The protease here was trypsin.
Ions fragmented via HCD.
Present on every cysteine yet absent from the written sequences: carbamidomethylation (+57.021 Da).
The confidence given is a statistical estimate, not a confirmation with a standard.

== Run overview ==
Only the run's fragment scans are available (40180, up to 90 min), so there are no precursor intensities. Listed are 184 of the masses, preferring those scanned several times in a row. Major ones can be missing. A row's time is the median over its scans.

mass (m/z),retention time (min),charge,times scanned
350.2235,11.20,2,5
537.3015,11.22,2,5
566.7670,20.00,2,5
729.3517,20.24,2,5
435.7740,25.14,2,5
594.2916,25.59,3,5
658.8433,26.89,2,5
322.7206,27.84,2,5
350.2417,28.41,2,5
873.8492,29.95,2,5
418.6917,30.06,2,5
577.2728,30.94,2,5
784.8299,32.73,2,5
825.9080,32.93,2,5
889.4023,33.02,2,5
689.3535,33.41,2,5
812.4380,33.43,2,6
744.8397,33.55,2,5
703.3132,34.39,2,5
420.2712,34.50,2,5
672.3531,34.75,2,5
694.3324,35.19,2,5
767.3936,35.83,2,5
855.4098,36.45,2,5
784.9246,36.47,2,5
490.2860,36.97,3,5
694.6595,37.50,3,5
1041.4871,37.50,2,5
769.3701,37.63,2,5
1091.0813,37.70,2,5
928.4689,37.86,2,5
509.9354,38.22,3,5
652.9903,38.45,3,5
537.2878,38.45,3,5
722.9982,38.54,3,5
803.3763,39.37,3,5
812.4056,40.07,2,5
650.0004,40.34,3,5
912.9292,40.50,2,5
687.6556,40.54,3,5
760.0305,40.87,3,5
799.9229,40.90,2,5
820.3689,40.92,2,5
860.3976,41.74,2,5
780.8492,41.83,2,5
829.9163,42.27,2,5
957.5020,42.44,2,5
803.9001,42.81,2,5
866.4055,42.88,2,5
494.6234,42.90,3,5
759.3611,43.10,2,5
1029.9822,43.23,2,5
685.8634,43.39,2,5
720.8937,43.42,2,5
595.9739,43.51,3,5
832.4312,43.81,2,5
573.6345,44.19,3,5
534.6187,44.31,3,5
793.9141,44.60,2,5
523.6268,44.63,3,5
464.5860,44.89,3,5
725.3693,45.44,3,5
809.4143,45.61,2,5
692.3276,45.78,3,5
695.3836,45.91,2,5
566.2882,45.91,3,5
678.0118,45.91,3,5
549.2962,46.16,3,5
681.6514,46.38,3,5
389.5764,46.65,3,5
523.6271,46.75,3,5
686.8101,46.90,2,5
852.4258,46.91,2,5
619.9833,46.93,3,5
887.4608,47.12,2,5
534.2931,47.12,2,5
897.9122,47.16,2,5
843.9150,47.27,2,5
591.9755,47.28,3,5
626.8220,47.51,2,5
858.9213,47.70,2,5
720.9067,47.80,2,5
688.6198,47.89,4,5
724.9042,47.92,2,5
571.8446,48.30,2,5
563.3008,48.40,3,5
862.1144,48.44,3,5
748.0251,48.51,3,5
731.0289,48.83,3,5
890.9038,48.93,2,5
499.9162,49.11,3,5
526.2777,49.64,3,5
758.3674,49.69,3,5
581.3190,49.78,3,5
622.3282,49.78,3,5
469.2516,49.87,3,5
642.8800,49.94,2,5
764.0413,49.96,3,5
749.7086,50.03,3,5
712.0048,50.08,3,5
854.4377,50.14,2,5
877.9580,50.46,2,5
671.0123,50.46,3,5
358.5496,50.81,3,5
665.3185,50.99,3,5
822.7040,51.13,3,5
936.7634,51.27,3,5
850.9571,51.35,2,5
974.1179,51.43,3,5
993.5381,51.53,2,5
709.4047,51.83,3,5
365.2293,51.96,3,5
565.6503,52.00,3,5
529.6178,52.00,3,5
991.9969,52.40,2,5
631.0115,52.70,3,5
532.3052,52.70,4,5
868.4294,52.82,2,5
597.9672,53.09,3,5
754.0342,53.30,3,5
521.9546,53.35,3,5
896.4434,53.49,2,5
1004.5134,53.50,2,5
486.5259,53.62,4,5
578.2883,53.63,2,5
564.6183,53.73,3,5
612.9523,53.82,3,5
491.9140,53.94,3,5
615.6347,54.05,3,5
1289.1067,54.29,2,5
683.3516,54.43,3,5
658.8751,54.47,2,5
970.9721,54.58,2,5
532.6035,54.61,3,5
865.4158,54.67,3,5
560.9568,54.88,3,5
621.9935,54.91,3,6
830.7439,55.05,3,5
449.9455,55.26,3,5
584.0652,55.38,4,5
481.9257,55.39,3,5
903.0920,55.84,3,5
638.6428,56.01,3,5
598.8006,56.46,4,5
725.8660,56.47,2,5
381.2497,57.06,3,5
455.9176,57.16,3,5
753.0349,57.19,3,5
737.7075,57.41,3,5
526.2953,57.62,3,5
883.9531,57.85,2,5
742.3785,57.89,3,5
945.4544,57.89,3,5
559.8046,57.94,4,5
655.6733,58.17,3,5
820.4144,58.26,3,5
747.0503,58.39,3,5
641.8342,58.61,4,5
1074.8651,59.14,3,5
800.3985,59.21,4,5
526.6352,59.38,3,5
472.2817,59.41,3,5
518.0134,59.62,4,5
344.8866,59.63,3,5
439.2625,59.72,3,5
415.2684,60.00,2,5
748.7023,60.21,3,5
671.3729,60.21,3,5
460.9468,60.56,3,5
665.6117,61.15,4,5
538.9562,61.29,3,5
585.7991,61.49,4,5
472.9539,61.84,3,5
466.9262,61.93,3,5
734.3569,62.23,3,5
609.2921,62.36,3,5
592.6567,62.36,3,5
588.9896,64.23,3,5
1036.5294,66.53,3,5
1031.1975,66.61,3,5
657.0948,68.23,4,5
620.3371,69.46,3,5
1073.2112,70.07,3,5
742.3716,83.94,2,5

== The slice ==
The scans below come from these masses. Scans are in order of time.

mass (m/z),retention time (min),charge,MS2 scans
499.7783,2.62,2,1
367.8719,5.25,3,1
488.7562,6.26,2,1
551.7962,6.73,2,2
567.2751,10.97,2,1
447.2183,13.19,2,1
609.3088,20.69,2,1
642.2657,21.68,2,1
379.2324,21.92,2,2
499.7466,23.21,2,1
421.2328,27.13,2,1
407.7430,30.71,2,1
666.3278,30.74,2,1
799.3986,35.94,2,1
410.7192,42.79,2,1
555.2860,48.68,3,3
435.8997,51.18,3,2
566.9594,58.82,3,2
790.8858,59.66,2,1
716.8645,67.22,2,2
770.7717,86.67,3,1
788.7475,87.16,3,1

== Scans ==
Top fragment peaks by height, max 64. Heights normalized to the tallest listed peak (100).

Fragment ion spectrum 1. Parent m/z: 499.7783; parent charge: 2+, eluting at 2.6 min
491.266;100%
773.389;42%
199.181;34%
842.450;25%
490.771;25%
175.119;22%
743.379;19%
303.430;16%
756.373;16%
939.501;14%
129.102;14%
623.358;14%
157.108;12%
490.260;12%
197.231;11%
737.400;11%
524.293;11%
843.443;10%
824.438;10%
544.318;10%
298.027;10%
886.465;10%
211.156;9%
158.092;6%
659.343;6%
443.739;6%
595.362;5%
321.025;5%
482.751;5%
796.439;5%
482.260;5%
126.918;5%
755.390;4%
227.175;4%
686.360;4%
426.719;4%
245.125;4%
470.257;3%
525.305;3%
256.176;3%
Call: RVGPNVNSR
Est. probability: 99%
Peak identities: 157.108 y1-H2O+, 158.092 y1-NH3+, 175.119 y1+, 245.125 y2-NH3+, 256.176 b2+, 490.771 parent-H2O++, 491.266 parent-NH3++, 524.293 b5+, 623.358 b6+, 686.360 y6+, 737.400 b7+, 743.379 y7+, 796.439 a8+, 824.438 b8+, 842.450 y8+

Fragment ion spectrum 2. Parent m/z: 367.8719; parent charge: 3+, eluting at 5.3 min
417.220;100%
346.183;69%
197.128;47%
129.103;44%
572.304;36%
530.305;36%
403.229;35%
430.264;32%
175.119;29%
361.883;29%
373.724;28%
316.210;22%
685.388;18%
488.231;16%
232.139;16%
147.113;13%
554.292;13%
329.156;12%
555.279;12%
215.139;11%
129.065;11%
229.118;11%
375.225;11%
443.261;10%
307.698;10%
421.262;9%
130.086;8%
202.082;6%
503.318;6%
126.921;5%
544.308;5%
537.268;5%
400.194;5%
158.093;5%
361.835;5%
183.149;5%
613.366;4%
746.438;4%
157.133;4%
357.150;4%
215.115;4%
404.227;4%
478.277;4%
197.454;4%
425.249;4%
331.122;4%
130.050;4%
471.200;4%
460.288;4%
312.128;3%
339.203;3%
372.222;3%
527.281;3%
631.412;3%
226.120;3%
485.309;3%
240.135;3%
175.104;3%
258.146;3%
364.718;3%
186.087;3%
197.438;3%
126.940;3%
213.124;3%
Call: KLNSELANGR
Est. probability: 65%
Next best: KLNSEIANGR - 30%
Peak identities (top candidate): 158.093 y1-NH3+, 175.119 y1+, 186.087 internal AN, 202.082 internal NS, 215.115 y2-NH3+, 232.139 y2+, 329.156 y3-NH3+, 331.122 internal NSE, 339.203 b3-NH3+, 346.183 y3+, 400.194 y4-NH3+, 417.220 y4+, 425.249 b4-H2O+, 443.261 b4+, 530.305 y5+, 544.308 a5+, 554.292 b5-H2O+, 555.279 b5-NH3+, 572.304 b5+, 685.388 b6+
Probable second peptide in the scan: EILDKKVEK/3 at m/z 367.89, with 147.113 y1+, 375.225 y3+, 503.318 y4+, 631.412 y5+, 746.438 y6+

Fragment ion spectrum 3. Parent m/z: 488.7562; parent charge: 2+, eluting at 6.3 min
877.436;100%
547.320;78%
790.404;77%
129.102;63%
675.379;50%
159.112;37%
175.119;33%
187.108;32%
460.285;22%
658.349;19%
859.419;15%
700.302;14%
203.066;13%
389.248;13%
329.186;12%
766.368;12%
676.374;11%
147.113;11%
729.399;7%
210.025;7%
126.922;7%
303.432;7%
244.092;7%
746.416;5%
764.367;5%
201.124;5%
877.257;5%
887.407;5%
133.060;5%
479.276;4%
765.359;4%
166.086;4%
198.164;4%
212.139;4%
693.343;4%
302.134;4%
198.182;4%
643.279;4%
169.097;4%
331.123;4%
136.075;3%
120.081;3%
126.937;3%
Call: VSDQSATIR
Est. probability: 99%
Peak identities: 159.112 a2+, 169.097 b2-H2O+, 175.119 y1+, 187.108 b2+, 203.066 internal SD, 244.092 internal DQ, 302.134 b3+, 329.186 y6-H2O++, 331.123 internal SDQ, 389.248 y3+, 460.285 y4+, 547.320 y5+, 658.349 y6-NH3+, 675.379 y6+, 790.404 y7+, 859.419 y8-H2O+, 877.436 y8+

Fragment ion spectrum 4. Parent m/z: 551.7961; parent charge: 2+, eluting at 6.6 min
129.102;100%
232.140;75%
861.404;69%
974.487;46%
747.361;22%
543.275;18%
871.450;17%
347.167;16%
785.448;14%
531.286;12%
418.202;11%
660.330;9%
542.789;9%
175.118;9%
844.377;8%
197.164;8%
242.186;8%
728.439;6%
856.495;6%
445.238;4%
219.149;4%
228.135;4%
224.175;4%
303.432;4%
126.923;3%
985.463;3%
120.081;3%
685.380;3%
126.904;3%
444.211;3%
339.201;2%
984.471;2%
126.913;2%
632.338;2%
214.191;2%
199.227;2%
Call: KLNSELAN(deam)GR
Est. probability: 50%
Next best: KLNSEIAN(deam)GR - 50%
Peak identities (top candidate): 175.118 y1+, 214.191 a2+, 224.175 b2-H2O+, 228.135 internal LN, 232.140 y2+, 242.186 b2+, 339.201 b3-NH3+, 347.167 y3+, 418.202 y4+, 444.211 internal LNSE, 531.286 y5+, 542.789 parent-H2O++, 660.330 y6+, 685.380 b6+, 747.361 y7+, 844.377 y8-NH3+, 861.404 y8+, 871.450 b8+, 974.487 y9+

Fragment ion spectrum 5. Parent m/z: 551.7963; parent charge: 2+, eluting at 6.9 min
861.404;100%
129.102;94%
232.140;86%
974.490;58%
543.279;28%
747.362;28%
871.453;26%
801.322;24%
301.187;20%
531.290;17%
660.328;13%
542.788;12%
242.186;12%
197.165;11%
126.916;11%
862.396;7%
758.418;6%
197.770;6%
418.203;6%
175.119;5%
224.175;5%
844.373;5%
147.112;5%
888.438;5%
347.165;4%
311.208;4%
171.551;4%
Call: KLNSELAN(deam)GR
Est. probability: 50%
Next best: KLNSEIAN(deam)GR - 50%
Peak identities (top candidate): 175.119 y1+, 224.175 b2-H2O+, 232.140 y2+, 242.186 b2+, 347.165 y3+, 418.203 y4+, 531.290 y5+, 542.788 parent-H2O++, 543.279 parent-NH3++, 660.328 y6+, 747.362 y7+, 844.373 y8-NH3+, 861.404 y8+, 871.453 b8+, 974.490 y9+

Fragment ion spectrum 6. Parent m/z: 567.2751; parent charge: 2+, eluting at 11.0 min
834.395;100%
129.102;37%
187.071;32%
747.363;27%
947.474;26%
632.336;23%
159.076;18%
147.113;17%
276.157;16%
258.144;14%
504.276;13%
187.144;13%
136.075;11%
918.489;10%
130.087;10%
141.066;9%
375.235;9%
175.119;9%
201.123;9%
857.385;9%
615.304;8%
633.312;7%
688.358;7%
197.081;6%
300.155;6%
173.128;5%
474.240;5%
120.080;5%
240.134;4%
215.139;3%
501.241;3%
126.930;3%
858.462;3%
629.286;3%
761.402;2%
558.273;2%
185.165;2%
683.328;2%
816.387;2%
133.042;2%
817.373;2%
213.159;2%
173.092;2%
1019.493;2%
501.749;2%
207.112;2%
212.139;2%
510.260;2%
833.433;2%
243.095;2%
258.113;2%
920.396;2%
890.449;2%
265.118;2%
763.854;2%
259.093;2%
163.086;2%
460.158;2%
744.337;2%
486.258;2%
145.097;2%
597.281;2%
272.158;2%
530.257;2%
Call: GEISDQEVTR
Est. probability: 99%
Peak identities: 159.076 a2+, 173.128 internal IS-CO, 175.119 y1+, 187.071 b2+, 201.123 internal IS, 272.158 a3+, 300.155 b3+, 375.235 y3+, 474.240 y8++, 504.276 y4+, 558.273 parent-H2O++, 615.304 y5-NH3+, 632.336 y5+, 747.363 y6+, 816.387 y7-H2O+, 817.373 y7-NH3+, 834.395 y7+, 947.474 y8+

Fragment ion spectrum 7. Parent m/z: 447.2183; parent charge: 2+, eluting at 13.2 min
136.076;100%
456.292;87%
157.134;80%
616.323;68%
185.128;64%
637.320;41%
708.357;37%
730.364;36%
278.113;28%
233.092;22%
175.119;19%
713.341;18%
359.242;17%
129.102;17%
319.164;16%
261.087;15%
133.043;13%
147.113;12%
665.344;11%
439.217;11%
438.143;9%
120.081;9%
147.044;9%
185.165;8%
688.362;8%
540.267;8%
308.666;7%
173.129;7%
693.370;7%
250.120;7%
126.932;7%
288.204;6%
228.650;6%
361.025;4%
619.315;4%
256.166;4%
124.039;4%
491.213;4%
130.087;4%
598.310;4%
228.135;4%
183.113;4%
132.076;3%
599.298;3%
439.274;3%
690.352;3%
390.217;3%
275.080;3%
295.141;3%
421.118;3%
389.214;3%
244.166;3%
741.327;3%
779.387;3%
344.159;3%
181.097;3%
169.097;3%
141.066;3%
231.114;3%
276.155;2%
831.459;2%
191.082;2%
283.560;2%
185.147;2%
Call: YNCPALR
Est. probability: 99%
Peak identities: 133.043 Imm-C(cam), 136.076 Imm-Y, 169.097 internal PA, 175.119 y1+, 228.650 y4++, 250.120 a2+, 261.087 b2-NH3+, 275.080 internal NC, 278.113 b2+, 288.204 y2+, 308.666 y5++, 359.242 y3+, 421.118 b3-NH3+, 438.143 b3+, 456.292 y4+, 599.298 y5-NH3+, 616.323 y5+, 713.341 y6-NH3+, 730.364 y6+
Probable second peptide in the scan: ALAPTYEK/2 at m/z 446.74, with 147.113 y1+, 185.128 b2+, 256.166 b3+, 276.155 y2+, 439.217 y3+, 540.267 y4+, 637.320 y5+, 708.357 y6+

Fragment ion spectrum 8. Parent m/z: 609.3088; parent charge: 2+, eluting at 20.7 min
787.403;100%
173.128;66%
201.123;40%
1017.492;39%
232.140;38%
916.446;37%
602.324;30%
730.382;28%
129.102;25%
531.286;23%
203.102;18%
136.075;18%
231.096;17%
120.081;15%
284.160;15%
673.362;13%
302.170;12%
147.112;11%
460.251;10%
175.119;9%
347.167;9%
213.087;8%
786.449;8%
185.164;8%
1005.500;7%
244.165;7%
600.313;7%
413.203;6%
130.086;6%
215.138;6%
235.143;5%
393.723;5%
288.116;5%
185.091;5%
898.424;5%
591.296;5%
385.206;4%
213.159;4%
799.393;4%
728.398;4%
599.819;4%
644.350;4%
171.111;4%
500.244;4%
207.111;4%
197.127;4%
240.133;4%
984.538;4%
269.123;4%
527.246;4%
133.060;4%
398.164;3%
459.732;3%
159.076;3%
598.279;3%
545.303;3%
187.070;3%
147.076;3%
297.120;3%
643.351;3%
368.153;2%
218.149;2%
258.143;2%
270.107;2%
Call: SLTEGGAAAIDGR
Est. probability: 99%
Peak identities: 159.076 internal EG-CO, 173.128 a2+, 175.119 y1+, 187.070 internal EG, 197.127 internal LT-H2O, 201.123 b2+, 203.102 internal TE-CO, 213.087 internal TE-H2O, 215.138 internal LT, 231.096 internal TE, 232.140 y2+, 270.107 internal TEG-H2O, 284.160 b3-H2O+, 288.116 internal TEG, 302.170 b3+, 347.167 y3+, 413.203 b4-H2O+, 460.251 y4+, 500.244 y11-H2O++, 527.246 b6-H2O+, 531.286 y5+, 598.279 b7-H2O+, 602.324 y6+, 673.362 y7+, 730.382 y8+, 787.403 y9+, 916.446 y10+, 1017.492 y11+

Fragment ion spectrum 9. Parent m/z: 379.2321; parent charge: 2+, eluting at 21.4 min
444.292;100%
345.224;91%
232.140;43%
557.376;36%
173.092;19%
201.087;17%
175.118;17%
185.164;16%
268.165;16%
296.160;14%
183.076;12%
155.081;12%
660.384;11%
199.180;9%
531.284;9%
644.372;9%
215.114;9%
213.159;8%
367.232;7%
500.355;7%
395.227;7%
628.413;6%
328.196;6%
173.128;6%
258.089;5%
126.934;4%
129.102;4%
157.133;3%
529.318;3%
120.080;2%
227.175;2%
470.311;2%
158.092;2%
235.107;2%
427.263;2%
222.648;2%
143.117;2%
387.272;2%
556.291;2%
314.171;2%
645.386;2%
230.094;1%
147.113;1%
Call: EAIVLGR
Est. probability: 95%
Peak identities: 158.092 y1-NH3+, 173.092 a2+, 175.118 y1+, 183.076 b2-H2O+, 185.164 internal IV-CO, 201.087 b2+, 213.159 internal IV, 215.114 y2-NH3+, 222.648 y4++, 232.140 y2+, 296.160 b3-H2O+, 314.171 b3+, 328.196 y3-NH3+, 345.224 y3+, 395.227 b4-H2O+, 427.263 y4-NH3+, 444.292 y4+, 557.376 y5+, 628.413 y6+

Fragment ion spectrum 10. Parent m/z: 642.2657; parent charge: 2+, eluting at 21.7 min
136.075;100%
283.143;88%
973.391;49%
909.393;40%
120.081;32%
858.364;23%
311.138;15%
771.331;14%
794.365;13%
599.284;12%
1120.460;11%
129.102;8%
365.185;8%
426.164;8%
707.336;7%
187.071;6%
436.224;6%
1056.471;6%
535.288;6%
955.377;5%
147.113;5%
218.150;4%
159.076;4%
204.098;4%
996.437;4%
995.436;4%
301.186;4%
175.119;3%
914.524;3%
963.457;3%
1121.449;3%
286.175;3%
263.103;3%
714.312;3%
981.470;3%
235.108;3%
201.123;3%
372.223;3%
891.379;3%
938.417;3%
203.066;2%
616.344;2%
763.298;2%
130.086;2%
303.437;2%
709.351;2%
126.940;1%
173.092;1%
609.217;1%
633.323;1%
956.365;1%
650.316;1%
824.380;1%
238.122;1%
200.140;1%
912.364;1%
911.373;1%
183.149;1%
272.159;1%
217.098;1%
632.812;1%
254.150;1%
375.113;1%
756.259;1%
Call: YFDSGDYAM(ox)AK
Est. probability: 99%
Peak identities: 120.081 Imm-F, 129.102 y1-H2O+, 130.086 y1-NH3+, 136.075 Imm-Y, 147.113 y1+, 200.140 y2-H2O+, 201.123 y2-NH3+, 203.066 internal DS, 218.150 y2+, 235.108 internal YA, 263.103 internal FD, 283.143 a2+, 301.186 y3-CH4SO+, 311.138 b2+, 365.185 y3+, 372.223 y4-CH4SO+, 375.113 internal DSGD, 426.164 b3+, 436.224 y4+, 535.288 y5-CH4SO+, 599.284 y5+, 650.316 y6-CH4SO+, 707.336 y7-CH4SO+, 714.312 y6+, 771.331 y7+, 794.365 y8-CH4SO+, 858.364 y8+, 909.393 y9-CH4SO+, 955.377 y9-H2O+, 956.365 y9-NH3+, 973.391 y9+, 1120.460 y10+

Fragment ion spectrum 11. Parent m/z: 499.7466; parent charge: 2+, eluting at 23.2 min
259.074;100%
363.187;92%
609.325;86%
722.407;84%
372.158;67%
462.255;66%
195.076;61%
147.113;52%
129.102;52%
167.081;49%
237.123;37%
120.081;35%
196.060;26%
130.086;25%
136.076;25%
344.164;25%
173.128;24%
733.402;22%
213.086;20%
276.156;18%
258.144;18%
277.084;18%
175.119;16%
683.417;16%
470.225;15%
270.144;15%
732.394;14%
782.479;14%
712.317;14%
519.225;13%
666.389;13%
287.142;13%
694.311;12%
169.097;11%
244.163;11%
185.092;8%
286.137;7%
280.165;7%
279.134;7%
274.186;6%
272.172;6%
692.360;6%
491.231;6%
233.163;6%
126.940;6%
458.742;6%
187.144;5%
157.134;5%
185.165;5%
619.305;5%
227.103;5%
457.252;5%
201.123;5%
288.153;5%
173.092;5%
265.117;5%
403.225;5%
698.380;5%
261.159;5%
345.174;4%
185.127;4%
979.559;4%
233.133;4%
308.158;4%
Call: EM(ox)LFVSEK
Est. probability: 99%
Peak identities: 120.081 Imm-F, 129.102 y1-H2O+, 130.086 y1-NH3+, 147.113 y1+, 213.086 b2-CH4SO+, 233.163 internal LF-CO, 258.144 y2-H2O+, 259.074 b2-H2O+, 261.159 internal LF, 276.156 y2+, 277.084 b2+, 345.174 y3-H2O+, 363.187 y3+, 372.158 b3-H2O+, 462.255 y4+, 491.231 parent-NH3++, 519.225 b4-H2O+, 609.325 y5+, 722.407 y6+

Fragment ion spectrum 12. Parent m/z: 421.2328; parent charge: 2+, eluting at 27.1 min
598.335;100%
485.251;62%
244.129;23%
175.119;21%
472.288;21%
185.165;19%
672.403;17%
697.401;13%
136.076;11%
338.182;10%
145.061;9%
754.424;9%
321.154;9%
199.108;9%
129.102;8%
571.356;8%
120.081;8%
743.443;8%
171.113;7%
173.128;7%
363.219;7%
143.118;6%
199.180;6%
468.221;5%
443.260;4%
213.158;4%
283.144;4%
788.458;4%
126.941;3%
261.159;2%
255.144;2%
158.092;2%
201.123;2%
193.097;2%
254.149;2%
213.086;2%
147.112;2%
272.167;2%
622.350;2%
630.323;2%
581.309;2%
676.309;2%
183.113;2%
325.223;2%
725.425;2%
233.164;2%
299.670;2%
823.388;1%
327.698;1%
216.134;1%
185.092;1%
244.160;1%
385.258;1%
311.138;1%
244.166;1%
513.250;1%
Call: SGVIFYR
Est. probability: 99%
Peak identities: 120.081 Imm-F, 136.076 Imm-Y, 145.061 b2+, 158.092 y1-NH3+, 175.119 y1+, 185.165 internal VI-CO, 213.158 internal VI, 216.134 a3+, 233.164 internal IF-CO, 244.129 b3+, 261.159 internal IF, 283.144 internal FY-CO, 299.670 y4++, 311.138 internal FY, 321.154 y2-NH3+, 338.182 y2+, 468.221 y3-NH3+, 485.251 y3+, 581.309 y4-NH3+, 598.335 y4+, 697.401 y5+, 754.424 y6+

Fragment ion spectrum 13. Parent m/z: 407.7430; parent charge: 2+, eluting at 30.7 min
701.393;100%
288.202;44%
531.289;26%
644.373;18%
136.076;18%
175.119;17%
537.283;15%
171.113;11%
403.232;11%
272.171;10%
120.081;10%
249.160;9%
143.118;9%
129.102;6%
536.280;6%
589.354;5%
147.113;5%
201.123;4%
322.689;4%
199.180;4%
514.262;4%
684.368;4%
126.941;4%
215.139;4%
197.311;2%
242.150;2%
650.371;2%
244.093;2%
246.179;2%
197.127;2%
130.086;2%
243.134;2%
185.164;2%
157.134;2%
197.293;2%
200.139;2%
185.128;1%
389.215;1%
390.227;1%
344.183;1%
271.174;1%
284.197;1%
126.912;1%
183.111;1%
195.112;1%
Call: IGLQDLR
Est. probability: 95%
Peak identities: 143.118 a2+, 171.113 b2+, 175.119 y1+, 242.150 internal LQ, 244.093 internal QD, 271.174 y2-NH3+, 284.197 b3+, 288.202 y2+, 322.689 y5++, 403.232 y3+, 514.262 y4-NH3+, 531.289 y4+, 644.373 y5+, 684.368 y6-NH3+, 701.393 y6+

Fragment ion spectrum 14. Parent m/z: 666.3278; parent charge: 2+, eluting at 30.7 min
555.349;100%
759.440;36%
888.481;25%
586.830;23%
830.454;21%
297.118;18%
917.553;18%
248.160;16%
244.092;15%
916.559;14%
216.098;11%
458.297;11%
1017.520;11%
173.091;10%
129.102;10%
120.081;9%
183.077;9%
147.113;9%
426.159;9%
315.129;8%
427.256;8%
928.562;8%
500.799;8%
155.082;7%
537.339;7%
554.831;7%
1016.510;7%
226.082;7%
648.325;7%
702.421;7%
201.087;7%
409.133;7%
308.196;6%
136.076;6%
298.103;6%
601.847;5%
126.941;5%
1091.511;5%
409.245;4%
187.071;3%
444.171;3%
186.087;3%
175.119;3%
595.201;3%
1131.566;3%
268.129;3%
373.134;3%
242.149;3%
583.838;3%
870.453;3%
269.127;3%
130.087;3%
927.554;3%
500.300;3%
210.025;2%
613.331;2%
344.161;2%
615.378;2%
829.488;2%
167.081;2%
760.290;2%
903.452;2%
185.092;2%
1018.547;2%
Call: EANEEGFPPITK
Est. probability: 99%
Peak identities: 120.081 Imm-F, 129.102 y1-H2O+, 130.087 y1-NH3+, 147.113 y1+, 173.091 a2+, 183.077 b2-H2O+, 186.087 internal AN, 187.071 internal EG, 201.087 b2+, 216.098 internal NE-CO, 226.082 internal NE-H2O, 244.092 internal NE, 248.160 y2+, 297.118 b3-H2O+, 298.103 b3-NH3+, 308.196 internal PPI, 315.129 b3+, 373.134 internal NEE, 409.245 internal PPIT, 426.159 b4-H2O+, 444.171 b4+, 458.297 y4+, 537.339 y5-H2O+, 555.349 y5+, 702.421 y6+, 759.440 y7+, 888.481 y8+, 1017.520 y9+, 1131.566 y10+

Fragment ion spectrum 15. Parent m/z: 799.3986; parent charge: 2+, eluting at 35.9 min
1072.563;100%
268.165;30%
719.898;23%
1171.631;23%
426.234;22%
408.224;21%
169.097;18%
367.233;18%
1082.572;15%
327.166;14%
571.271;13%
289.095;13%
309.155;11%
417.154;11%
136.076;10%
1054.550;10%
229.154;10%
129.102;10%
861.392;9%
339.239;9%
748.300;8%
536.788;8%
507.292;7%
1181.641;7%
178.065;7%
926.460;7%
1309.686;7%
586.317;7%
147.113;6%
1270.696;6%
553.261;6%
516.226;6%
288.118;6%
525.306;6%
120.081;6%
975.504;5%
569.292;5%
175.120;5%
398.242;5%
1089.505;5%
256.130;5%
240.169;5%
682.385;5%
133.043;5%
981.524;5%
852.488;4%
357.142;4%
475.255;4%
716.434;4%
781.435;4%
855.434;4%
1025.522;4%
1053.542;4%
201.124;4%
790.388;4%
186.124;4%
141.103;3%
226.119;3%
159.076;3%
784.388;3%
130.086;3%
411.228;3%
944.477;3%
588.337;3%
Call: CQQVTEAVLSATYK
Est. probability: 99%
Peak identities: 129.102 y1-H2O+, 130.086 y1-NH3+, 133.043 a1+, 136.076 Imm-Y, 147.113 y1+, 289.095 b2+, 411.228 y3+, 417.154 b3+, 516.226 b4+, 569.292 y5+, 682.385 y6+, 781.435 y7+, 790.388 parent-H2O++, 852.488 y8+, 981.524 y9+, 1082.572 y10+, 1181.641 y11+, 1309.686 y12+

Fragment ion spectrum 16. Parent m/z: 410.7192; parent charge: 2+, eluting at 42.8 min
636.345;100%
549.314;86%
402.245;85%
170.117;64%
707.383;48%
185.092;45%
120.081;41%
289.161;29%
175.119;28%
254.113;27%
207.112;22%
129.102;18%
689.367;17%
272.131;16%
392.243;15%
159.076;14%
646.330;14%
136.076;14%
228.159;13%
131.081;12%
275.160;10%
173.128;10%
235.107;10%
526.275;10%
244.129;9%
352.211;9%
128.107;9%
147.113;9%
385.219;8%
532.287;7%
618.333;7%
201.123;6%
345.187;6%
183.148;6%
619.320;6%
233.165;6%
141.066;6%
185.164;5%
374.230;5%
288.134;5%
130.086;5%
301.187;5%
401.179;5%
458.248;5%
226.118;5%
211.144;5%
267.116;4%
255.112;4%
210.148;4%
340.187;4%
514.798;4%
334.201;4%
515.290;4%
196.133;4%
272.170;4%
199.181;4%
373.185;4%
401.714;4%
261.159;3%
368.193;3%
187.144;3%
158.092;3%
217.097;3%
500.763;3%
Call: (ac)-AASFLNR
Est. probability: 99%
Peak identities: 120.081 Imm-F, 131.081 internal AS-CO, 141.066 internal AS-H2O, 158.092 y1-NH3+, 159.076 internal AS, 175.119 y1+, 185.092 b2+, 207.112 internal SF-CO, 217.097 internal SF-H2O, 233.165 internal FL-CO, 235.107 internal SF, 244.129 a3+, 254.113 b3-H2O+, 261.159 internal FL, 275.160 y4++, 289.161 y2+, 345.187 y6-H2O++, 385.219 y3-NH3+, 401.179 b4-H2O+, 401.714 parent-H2O++, 402.245 y3+, 549.314 y4+, 618.333 y5-H2O+, 619.320 y5-NH3+, 636.345 y5+, 689.367 y6-H2O+, 707.383 y6+

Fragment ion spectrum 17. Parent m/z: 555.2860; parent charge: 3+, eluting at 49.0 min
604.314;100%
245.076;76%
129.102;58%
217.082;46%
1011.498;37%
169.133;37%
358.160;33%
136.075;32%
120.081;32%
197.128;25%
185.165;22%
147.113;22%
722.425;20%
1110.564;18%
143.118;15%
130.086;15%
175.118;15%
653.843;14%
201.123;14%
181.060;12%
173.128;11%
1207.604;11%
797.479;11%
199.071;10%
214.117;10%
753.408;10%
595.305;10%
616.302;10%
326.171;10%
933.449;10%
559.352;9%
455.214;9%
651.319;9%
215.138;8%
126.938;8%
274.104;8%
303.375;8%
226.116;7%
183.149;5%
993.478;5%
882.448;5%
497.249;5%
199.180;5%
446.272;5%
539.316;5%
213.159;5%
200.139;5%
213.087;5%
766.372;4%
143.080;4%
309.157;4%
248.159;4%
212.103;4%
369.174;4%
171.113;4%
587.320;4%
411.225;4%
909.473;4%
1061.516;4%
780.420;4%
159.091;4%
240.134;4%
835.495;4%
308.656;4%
Call: DELVPVEEVDKYTK
Est. probability: 99%
Peak identities: 129.102 y1-H2O+, 130.086 y1-NH3+, 136.075 Imm-Y, 147.113 y1+, 169.133 internal VP-CO, 185.165 internal LV-CO, 197.128 internal VP, 213.159 internal LV, 217.082 a2+, 245.076 b2+, 248.159 y2+, 326.171 internal PVE, 358.160 b3+, 411.225 y3+, 455.214 internal PVEE, 497.249 y8-H2O++, 539.316 y4+, 595.305 y10-H2O++, 604.314 y10++, 653.843 y11++, 753.408 y6+, 882.448 y7+, 993.478 y8-H2O+, 1011.498 y8+, 1110.564 y9+, 1207.604 y10+

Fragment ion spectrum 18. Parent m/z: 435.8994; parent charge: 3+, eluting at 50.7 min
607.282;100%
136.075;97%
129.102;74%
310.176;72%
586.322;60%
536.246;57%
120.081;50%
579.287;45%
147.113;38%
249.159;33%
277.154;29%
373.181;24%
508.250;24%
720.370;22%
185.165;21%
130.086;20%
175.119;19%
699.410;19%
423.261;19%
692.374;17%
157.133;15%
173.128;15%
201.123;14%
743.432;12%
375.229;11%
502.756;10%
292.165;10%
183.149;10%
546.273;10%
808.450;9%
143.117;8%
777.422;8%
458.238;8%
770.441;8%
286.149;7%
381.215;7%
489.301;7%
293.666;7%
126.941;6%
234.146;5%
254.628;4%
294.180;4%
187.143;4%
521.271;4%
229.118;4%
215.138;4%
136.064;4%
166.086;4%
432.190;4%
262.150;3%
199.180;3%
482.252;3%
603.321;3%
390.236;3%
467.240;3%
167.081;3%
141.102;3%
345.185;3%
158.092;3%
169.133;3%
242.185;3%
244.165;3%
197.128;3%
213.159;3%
Call: RESYAIYIYK
Est. probability: 99%
Peak identities: 129.102 y1-H2O+, 130.086 y1-NH3+, 136.075 Imm-Y, 147.113 y1+, 249.159 internal IY-CO, 277.154 internal IY, 286.149 b2+, 292.165 y2-H2O+, 293.666 y4++, 310.176 y2+, 345.185 a3+, 373.181 b3+, 390.236 internal IYI, 423.261 y3+, 508.250 a4+, 536.246 b4+, 579.287 a5+, 586.322 y4+, 607.282 b5+, 692.374 a6+, 699.410 y5+, 720.370 b6+, 770.441 y6+

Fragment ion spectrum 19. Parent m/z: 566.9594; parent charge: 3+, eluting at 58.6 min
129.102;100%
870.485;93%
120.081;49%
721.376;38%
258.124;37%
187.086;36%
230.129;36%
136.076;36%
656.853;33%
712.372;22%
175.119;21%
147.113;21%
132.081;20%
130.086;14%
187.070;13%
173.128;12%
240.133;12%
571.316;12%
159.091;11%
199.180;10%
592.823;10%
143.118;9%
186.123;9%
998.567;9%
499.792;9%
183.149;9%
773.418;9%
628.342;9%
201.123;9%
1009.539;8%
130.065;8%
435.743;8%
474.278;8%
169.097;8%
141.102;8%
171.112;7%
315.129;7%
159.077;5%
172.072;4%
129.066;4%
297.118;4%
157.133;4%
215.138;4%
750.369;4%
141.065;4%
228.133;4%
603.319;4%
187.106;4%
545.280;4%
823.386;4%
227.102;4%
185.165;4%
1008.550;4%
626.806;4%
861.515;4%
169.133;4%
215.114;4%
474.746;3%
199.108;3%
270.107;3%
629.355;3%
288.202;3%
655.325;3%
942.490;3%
Call: AWEGAGEKPGLEIWR
Est. probability: 99%
Peak identities: 129.066 internal GA, 143.118 internal GL-CO, 159.077 internal EG-CO, 159.091 Imm-W, 171.112 internal GL, 175.119 y1+, 187.070 internal EG, 230.129 a2+, 258.124 b2+, 315.129 internal EGAG, 435.743 y7++, 474.278 y3+, 499.792 y8++, 592.823 y10++, 603.319 y4+, 628.342 y11++, 656.853 y12++, 712.372 y13-H2O++, 721.376 y13++, 773.418 y6+, 870.485 y7+, 998.567 y8+

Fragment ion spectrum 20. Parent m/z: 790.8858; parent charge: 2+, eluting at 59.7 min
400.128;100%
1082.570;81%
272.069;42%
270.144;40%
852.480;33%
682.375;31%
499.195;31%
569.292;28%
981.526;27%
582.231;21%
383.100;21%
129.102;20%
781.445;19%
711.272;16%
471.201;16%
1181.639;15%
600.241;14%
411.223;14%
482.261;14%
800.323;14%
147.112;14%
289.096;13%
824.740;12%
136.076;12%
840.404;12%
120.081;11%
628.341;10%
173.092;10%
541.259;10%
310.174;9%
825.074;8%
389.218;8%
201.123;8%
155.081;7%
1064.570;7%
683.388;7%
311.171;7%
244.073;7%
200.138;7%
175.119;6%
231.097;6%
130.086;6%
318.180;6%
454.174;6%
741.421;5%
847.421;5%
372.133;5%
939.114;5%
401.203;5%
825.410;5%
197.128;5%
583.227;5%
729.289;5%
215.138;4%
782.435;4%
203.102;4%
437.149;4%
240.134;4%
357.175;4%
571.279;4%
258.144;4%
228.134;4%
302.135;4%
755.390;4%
Against scan 15, the neutral mass is about 17.03 Da lighter. Shared peaks include that scan's y3+, y5+, y6+, y7+, y8+, y9+, y10+ and y11+. Shifted by that mass: scan 15's b3+ to 400.128, b4+ to 499.195.
Call: CQQ(-nh3)VTEAVLSATYK
Est. probability: 65%
Next best: CQ(-nh3)QVTEAVLSATYK - 5%
Peak identities (top candidate): 129.102 y1-H2O+, 130.086 y1-NH3+, 136.076 Imm-Y, 147.112 y1+, 155.081 internal AT-H2O, 173.092 internal AT, 201.123 internal VT, 203.102 internal TE-CO, 231.097 internal TE, 272.069 b2-NH3+, 289.096 b2+, 302.135 internal TEA, 310.174 y2+, 372.133 a3+, 383.100 b3-NH3+, 400.128 b3+, 401.203 internal VTEA, 411.223 y3+, 471.201 a4+, 482.261 y4+, 499.195 b4+, 569.292 y5+, 582.231 b5-H2O+, 600.241 b5+, 682.375 y6+, 711.272 b6-H2O+, 729.289 b6+, 781.445 y7+, 800.323 b7+, 852.480 y8+, 981.526 y9+, 1082.570 y10+, 1181.639 y11+

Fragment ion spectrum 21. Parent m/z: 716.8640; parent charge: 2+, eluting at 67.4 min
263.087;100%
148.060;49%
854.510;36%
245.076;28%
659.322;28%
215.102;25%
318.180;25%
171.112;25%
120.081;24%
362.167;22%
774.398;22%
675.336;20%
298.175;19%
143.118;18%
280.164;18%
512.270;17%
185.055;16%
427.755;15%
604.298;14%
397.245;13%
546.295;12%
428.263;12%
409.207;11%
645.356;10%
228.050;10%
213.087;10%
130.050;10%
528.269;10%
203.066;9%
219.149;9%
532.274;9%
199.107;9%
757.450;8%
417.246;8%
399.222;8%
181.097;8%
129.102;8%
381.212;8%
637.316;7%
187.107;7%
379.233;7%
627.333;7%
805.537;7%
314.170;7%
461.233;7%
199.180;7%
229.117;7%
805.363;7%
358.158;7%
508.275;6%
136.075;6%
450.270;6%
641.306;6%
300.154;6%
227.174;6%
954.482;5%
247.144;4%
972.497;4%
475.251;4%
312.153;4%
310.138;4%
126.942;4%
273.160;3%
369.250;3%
Call: AVFVDLEPTVVDE
Est. probability: 99%
Peak identities: 120.081 Imm-F, 130.050 y1-H2O+, 143.118 a2+, 148.060 y1+, 171.112 b2+, 181.097 internal PT-H2O, 187.107 internal VD-CO, 199.107 internal PT, 215.102 internal VD, 219.149 internal VF-CO, 229.117 internal DL, 245.076 y2-H2O+, 247.144 internal VF, 263.087 y2+, 280.164 internal PTV-H2O, 298.175 internal PTV, 314.170 internal VVD, 318.180 b3+, 358.158 internal DLE, 362.167 internal FVD, 397.245 internal PTVV, 417.246 b4+, 475.251 internal FVDL, 512.270 internal PTVVD, 532.274 b5+, 641.306 y6-H2O+, 645.356 b6+, 659.322 y6+, 774.398 b7+, 954.482 b9-H2O+, 972.497 b9+

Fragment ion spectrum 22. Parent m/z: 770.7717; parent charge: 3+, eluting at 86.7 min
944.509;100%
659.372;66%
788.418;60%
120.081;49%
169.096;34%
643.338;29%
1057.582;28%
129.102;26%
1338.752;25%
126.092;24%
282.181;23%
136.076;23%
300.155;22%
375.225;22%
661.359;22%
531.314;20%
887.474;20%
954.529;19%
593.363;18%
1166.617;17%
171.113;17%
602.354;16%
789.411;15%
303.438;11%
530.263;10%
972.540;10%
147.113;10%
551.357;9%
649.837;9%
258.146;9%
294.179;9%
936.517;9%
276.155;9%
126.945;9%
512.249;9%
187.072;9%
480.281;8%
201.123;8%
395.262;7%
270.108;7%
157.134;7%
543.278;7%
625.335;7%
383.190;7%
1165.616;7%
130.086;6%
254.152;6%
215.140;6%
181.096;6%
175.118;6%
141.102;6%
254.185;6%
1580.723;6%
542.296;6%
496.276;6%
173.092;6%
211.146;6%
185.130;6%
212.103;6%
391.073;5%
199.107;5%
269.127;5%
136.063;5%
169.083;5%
Call: EGIFTLPTIPAILGVEGAGVVEK
Est. probability: 99%
Peak identities: 120.081 Imm-F, 129.102 y1-H2O+, 130.086 y1-NH3+, 141.102 internal PA-CO, 147.113 y1+, 157.134 internal AI-CO, 169.096 internal PA, 171.113 internal GI, 181.096 internal PT-H2O, 185.130 internal AI, 187.072 b2+, 199.107 internal PT, 215.140 internal TL, 258.146 y2-H2O+, 276.155 y2+, 282.181 internal IPA, 300.155 b3+, 375.225 y3+, 395.262 internal IPAI, 480.281 internal PTIPA, 530.263 b5-H2O+, 531.314 y5+, 551.357 internal PAILGV, 593.363 internal PTIPAI, 602.354 y6+, 643.338 b6-H2O+, 659.372 y7+, 661.359 b6+, 788.418 y8+, 887.474 y9+, 944.509 y10+, 954.529 b9-H2O+, 972.540 b9+, 1057.582 y11+, 1338.752 y14+

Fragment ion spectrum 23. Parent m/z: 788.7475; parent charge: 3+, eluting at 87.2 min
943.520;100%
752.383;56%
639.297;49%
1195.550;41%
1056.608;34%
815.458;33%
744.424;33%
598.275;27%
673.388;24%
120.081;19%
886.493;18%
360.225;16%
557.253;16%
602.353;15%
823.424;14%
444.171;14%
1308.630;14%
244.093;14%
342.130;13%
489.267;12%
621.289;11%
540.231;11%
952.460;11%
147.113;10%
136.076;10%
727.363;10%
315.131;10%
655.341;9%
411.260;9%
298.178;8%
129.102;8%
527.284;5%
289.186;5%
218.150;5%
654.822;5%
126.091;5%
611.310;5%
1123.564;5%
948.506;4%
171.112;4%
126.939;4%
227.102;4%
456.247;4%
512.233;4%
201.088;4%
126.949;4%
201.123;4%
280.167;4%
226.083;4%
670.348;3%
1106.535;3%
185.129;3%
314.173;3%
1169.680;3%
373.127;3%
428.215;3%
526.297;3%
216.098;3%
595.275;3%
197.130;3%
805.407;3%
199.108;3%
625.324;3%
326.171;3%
Call: none found

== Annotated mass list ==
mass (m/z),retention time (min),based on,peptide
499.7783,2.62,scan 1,RVGPNVNSR
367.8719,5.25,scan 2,KLNSELANGR (I or L uncertain)
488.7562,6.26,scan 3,VSDQSATIR
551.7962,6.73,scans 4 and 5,KLNSELAN(deam)GR (I or L uncertain)
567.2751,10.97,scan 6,GEISDQEVTR
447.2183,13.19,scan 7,YNCPALR
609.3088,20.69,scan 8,SLTEGGAAAIDGR
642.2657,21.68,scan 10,YFDSGDYAM(ox)AK
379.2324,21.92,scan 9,EAIVLGR
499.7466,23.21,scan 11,EM(ox)LFVSEK
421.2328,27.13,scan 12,SGVIFYR
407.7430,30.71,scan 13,IGLQDLR
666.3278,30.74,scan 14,EANEEGFPPITK
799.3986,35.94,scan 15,CQQVTEAVLSATYK
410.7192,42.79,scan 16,(ac)-AASFLNR
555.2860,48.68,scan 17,DELVPVEEVDKYTK
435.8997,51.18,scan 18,RESYAIYIYK
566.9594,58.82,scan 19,AWEGAGEKPGLEIWR
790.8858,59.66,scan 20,CQQ(-nh3)VTEAVLSATYK (uncertain)
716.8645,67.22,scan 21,AVFVDLEPTVVDE
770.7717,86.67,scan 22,EGIFTLPTIPAILGVEGAGVVEK
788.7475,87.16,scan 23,no label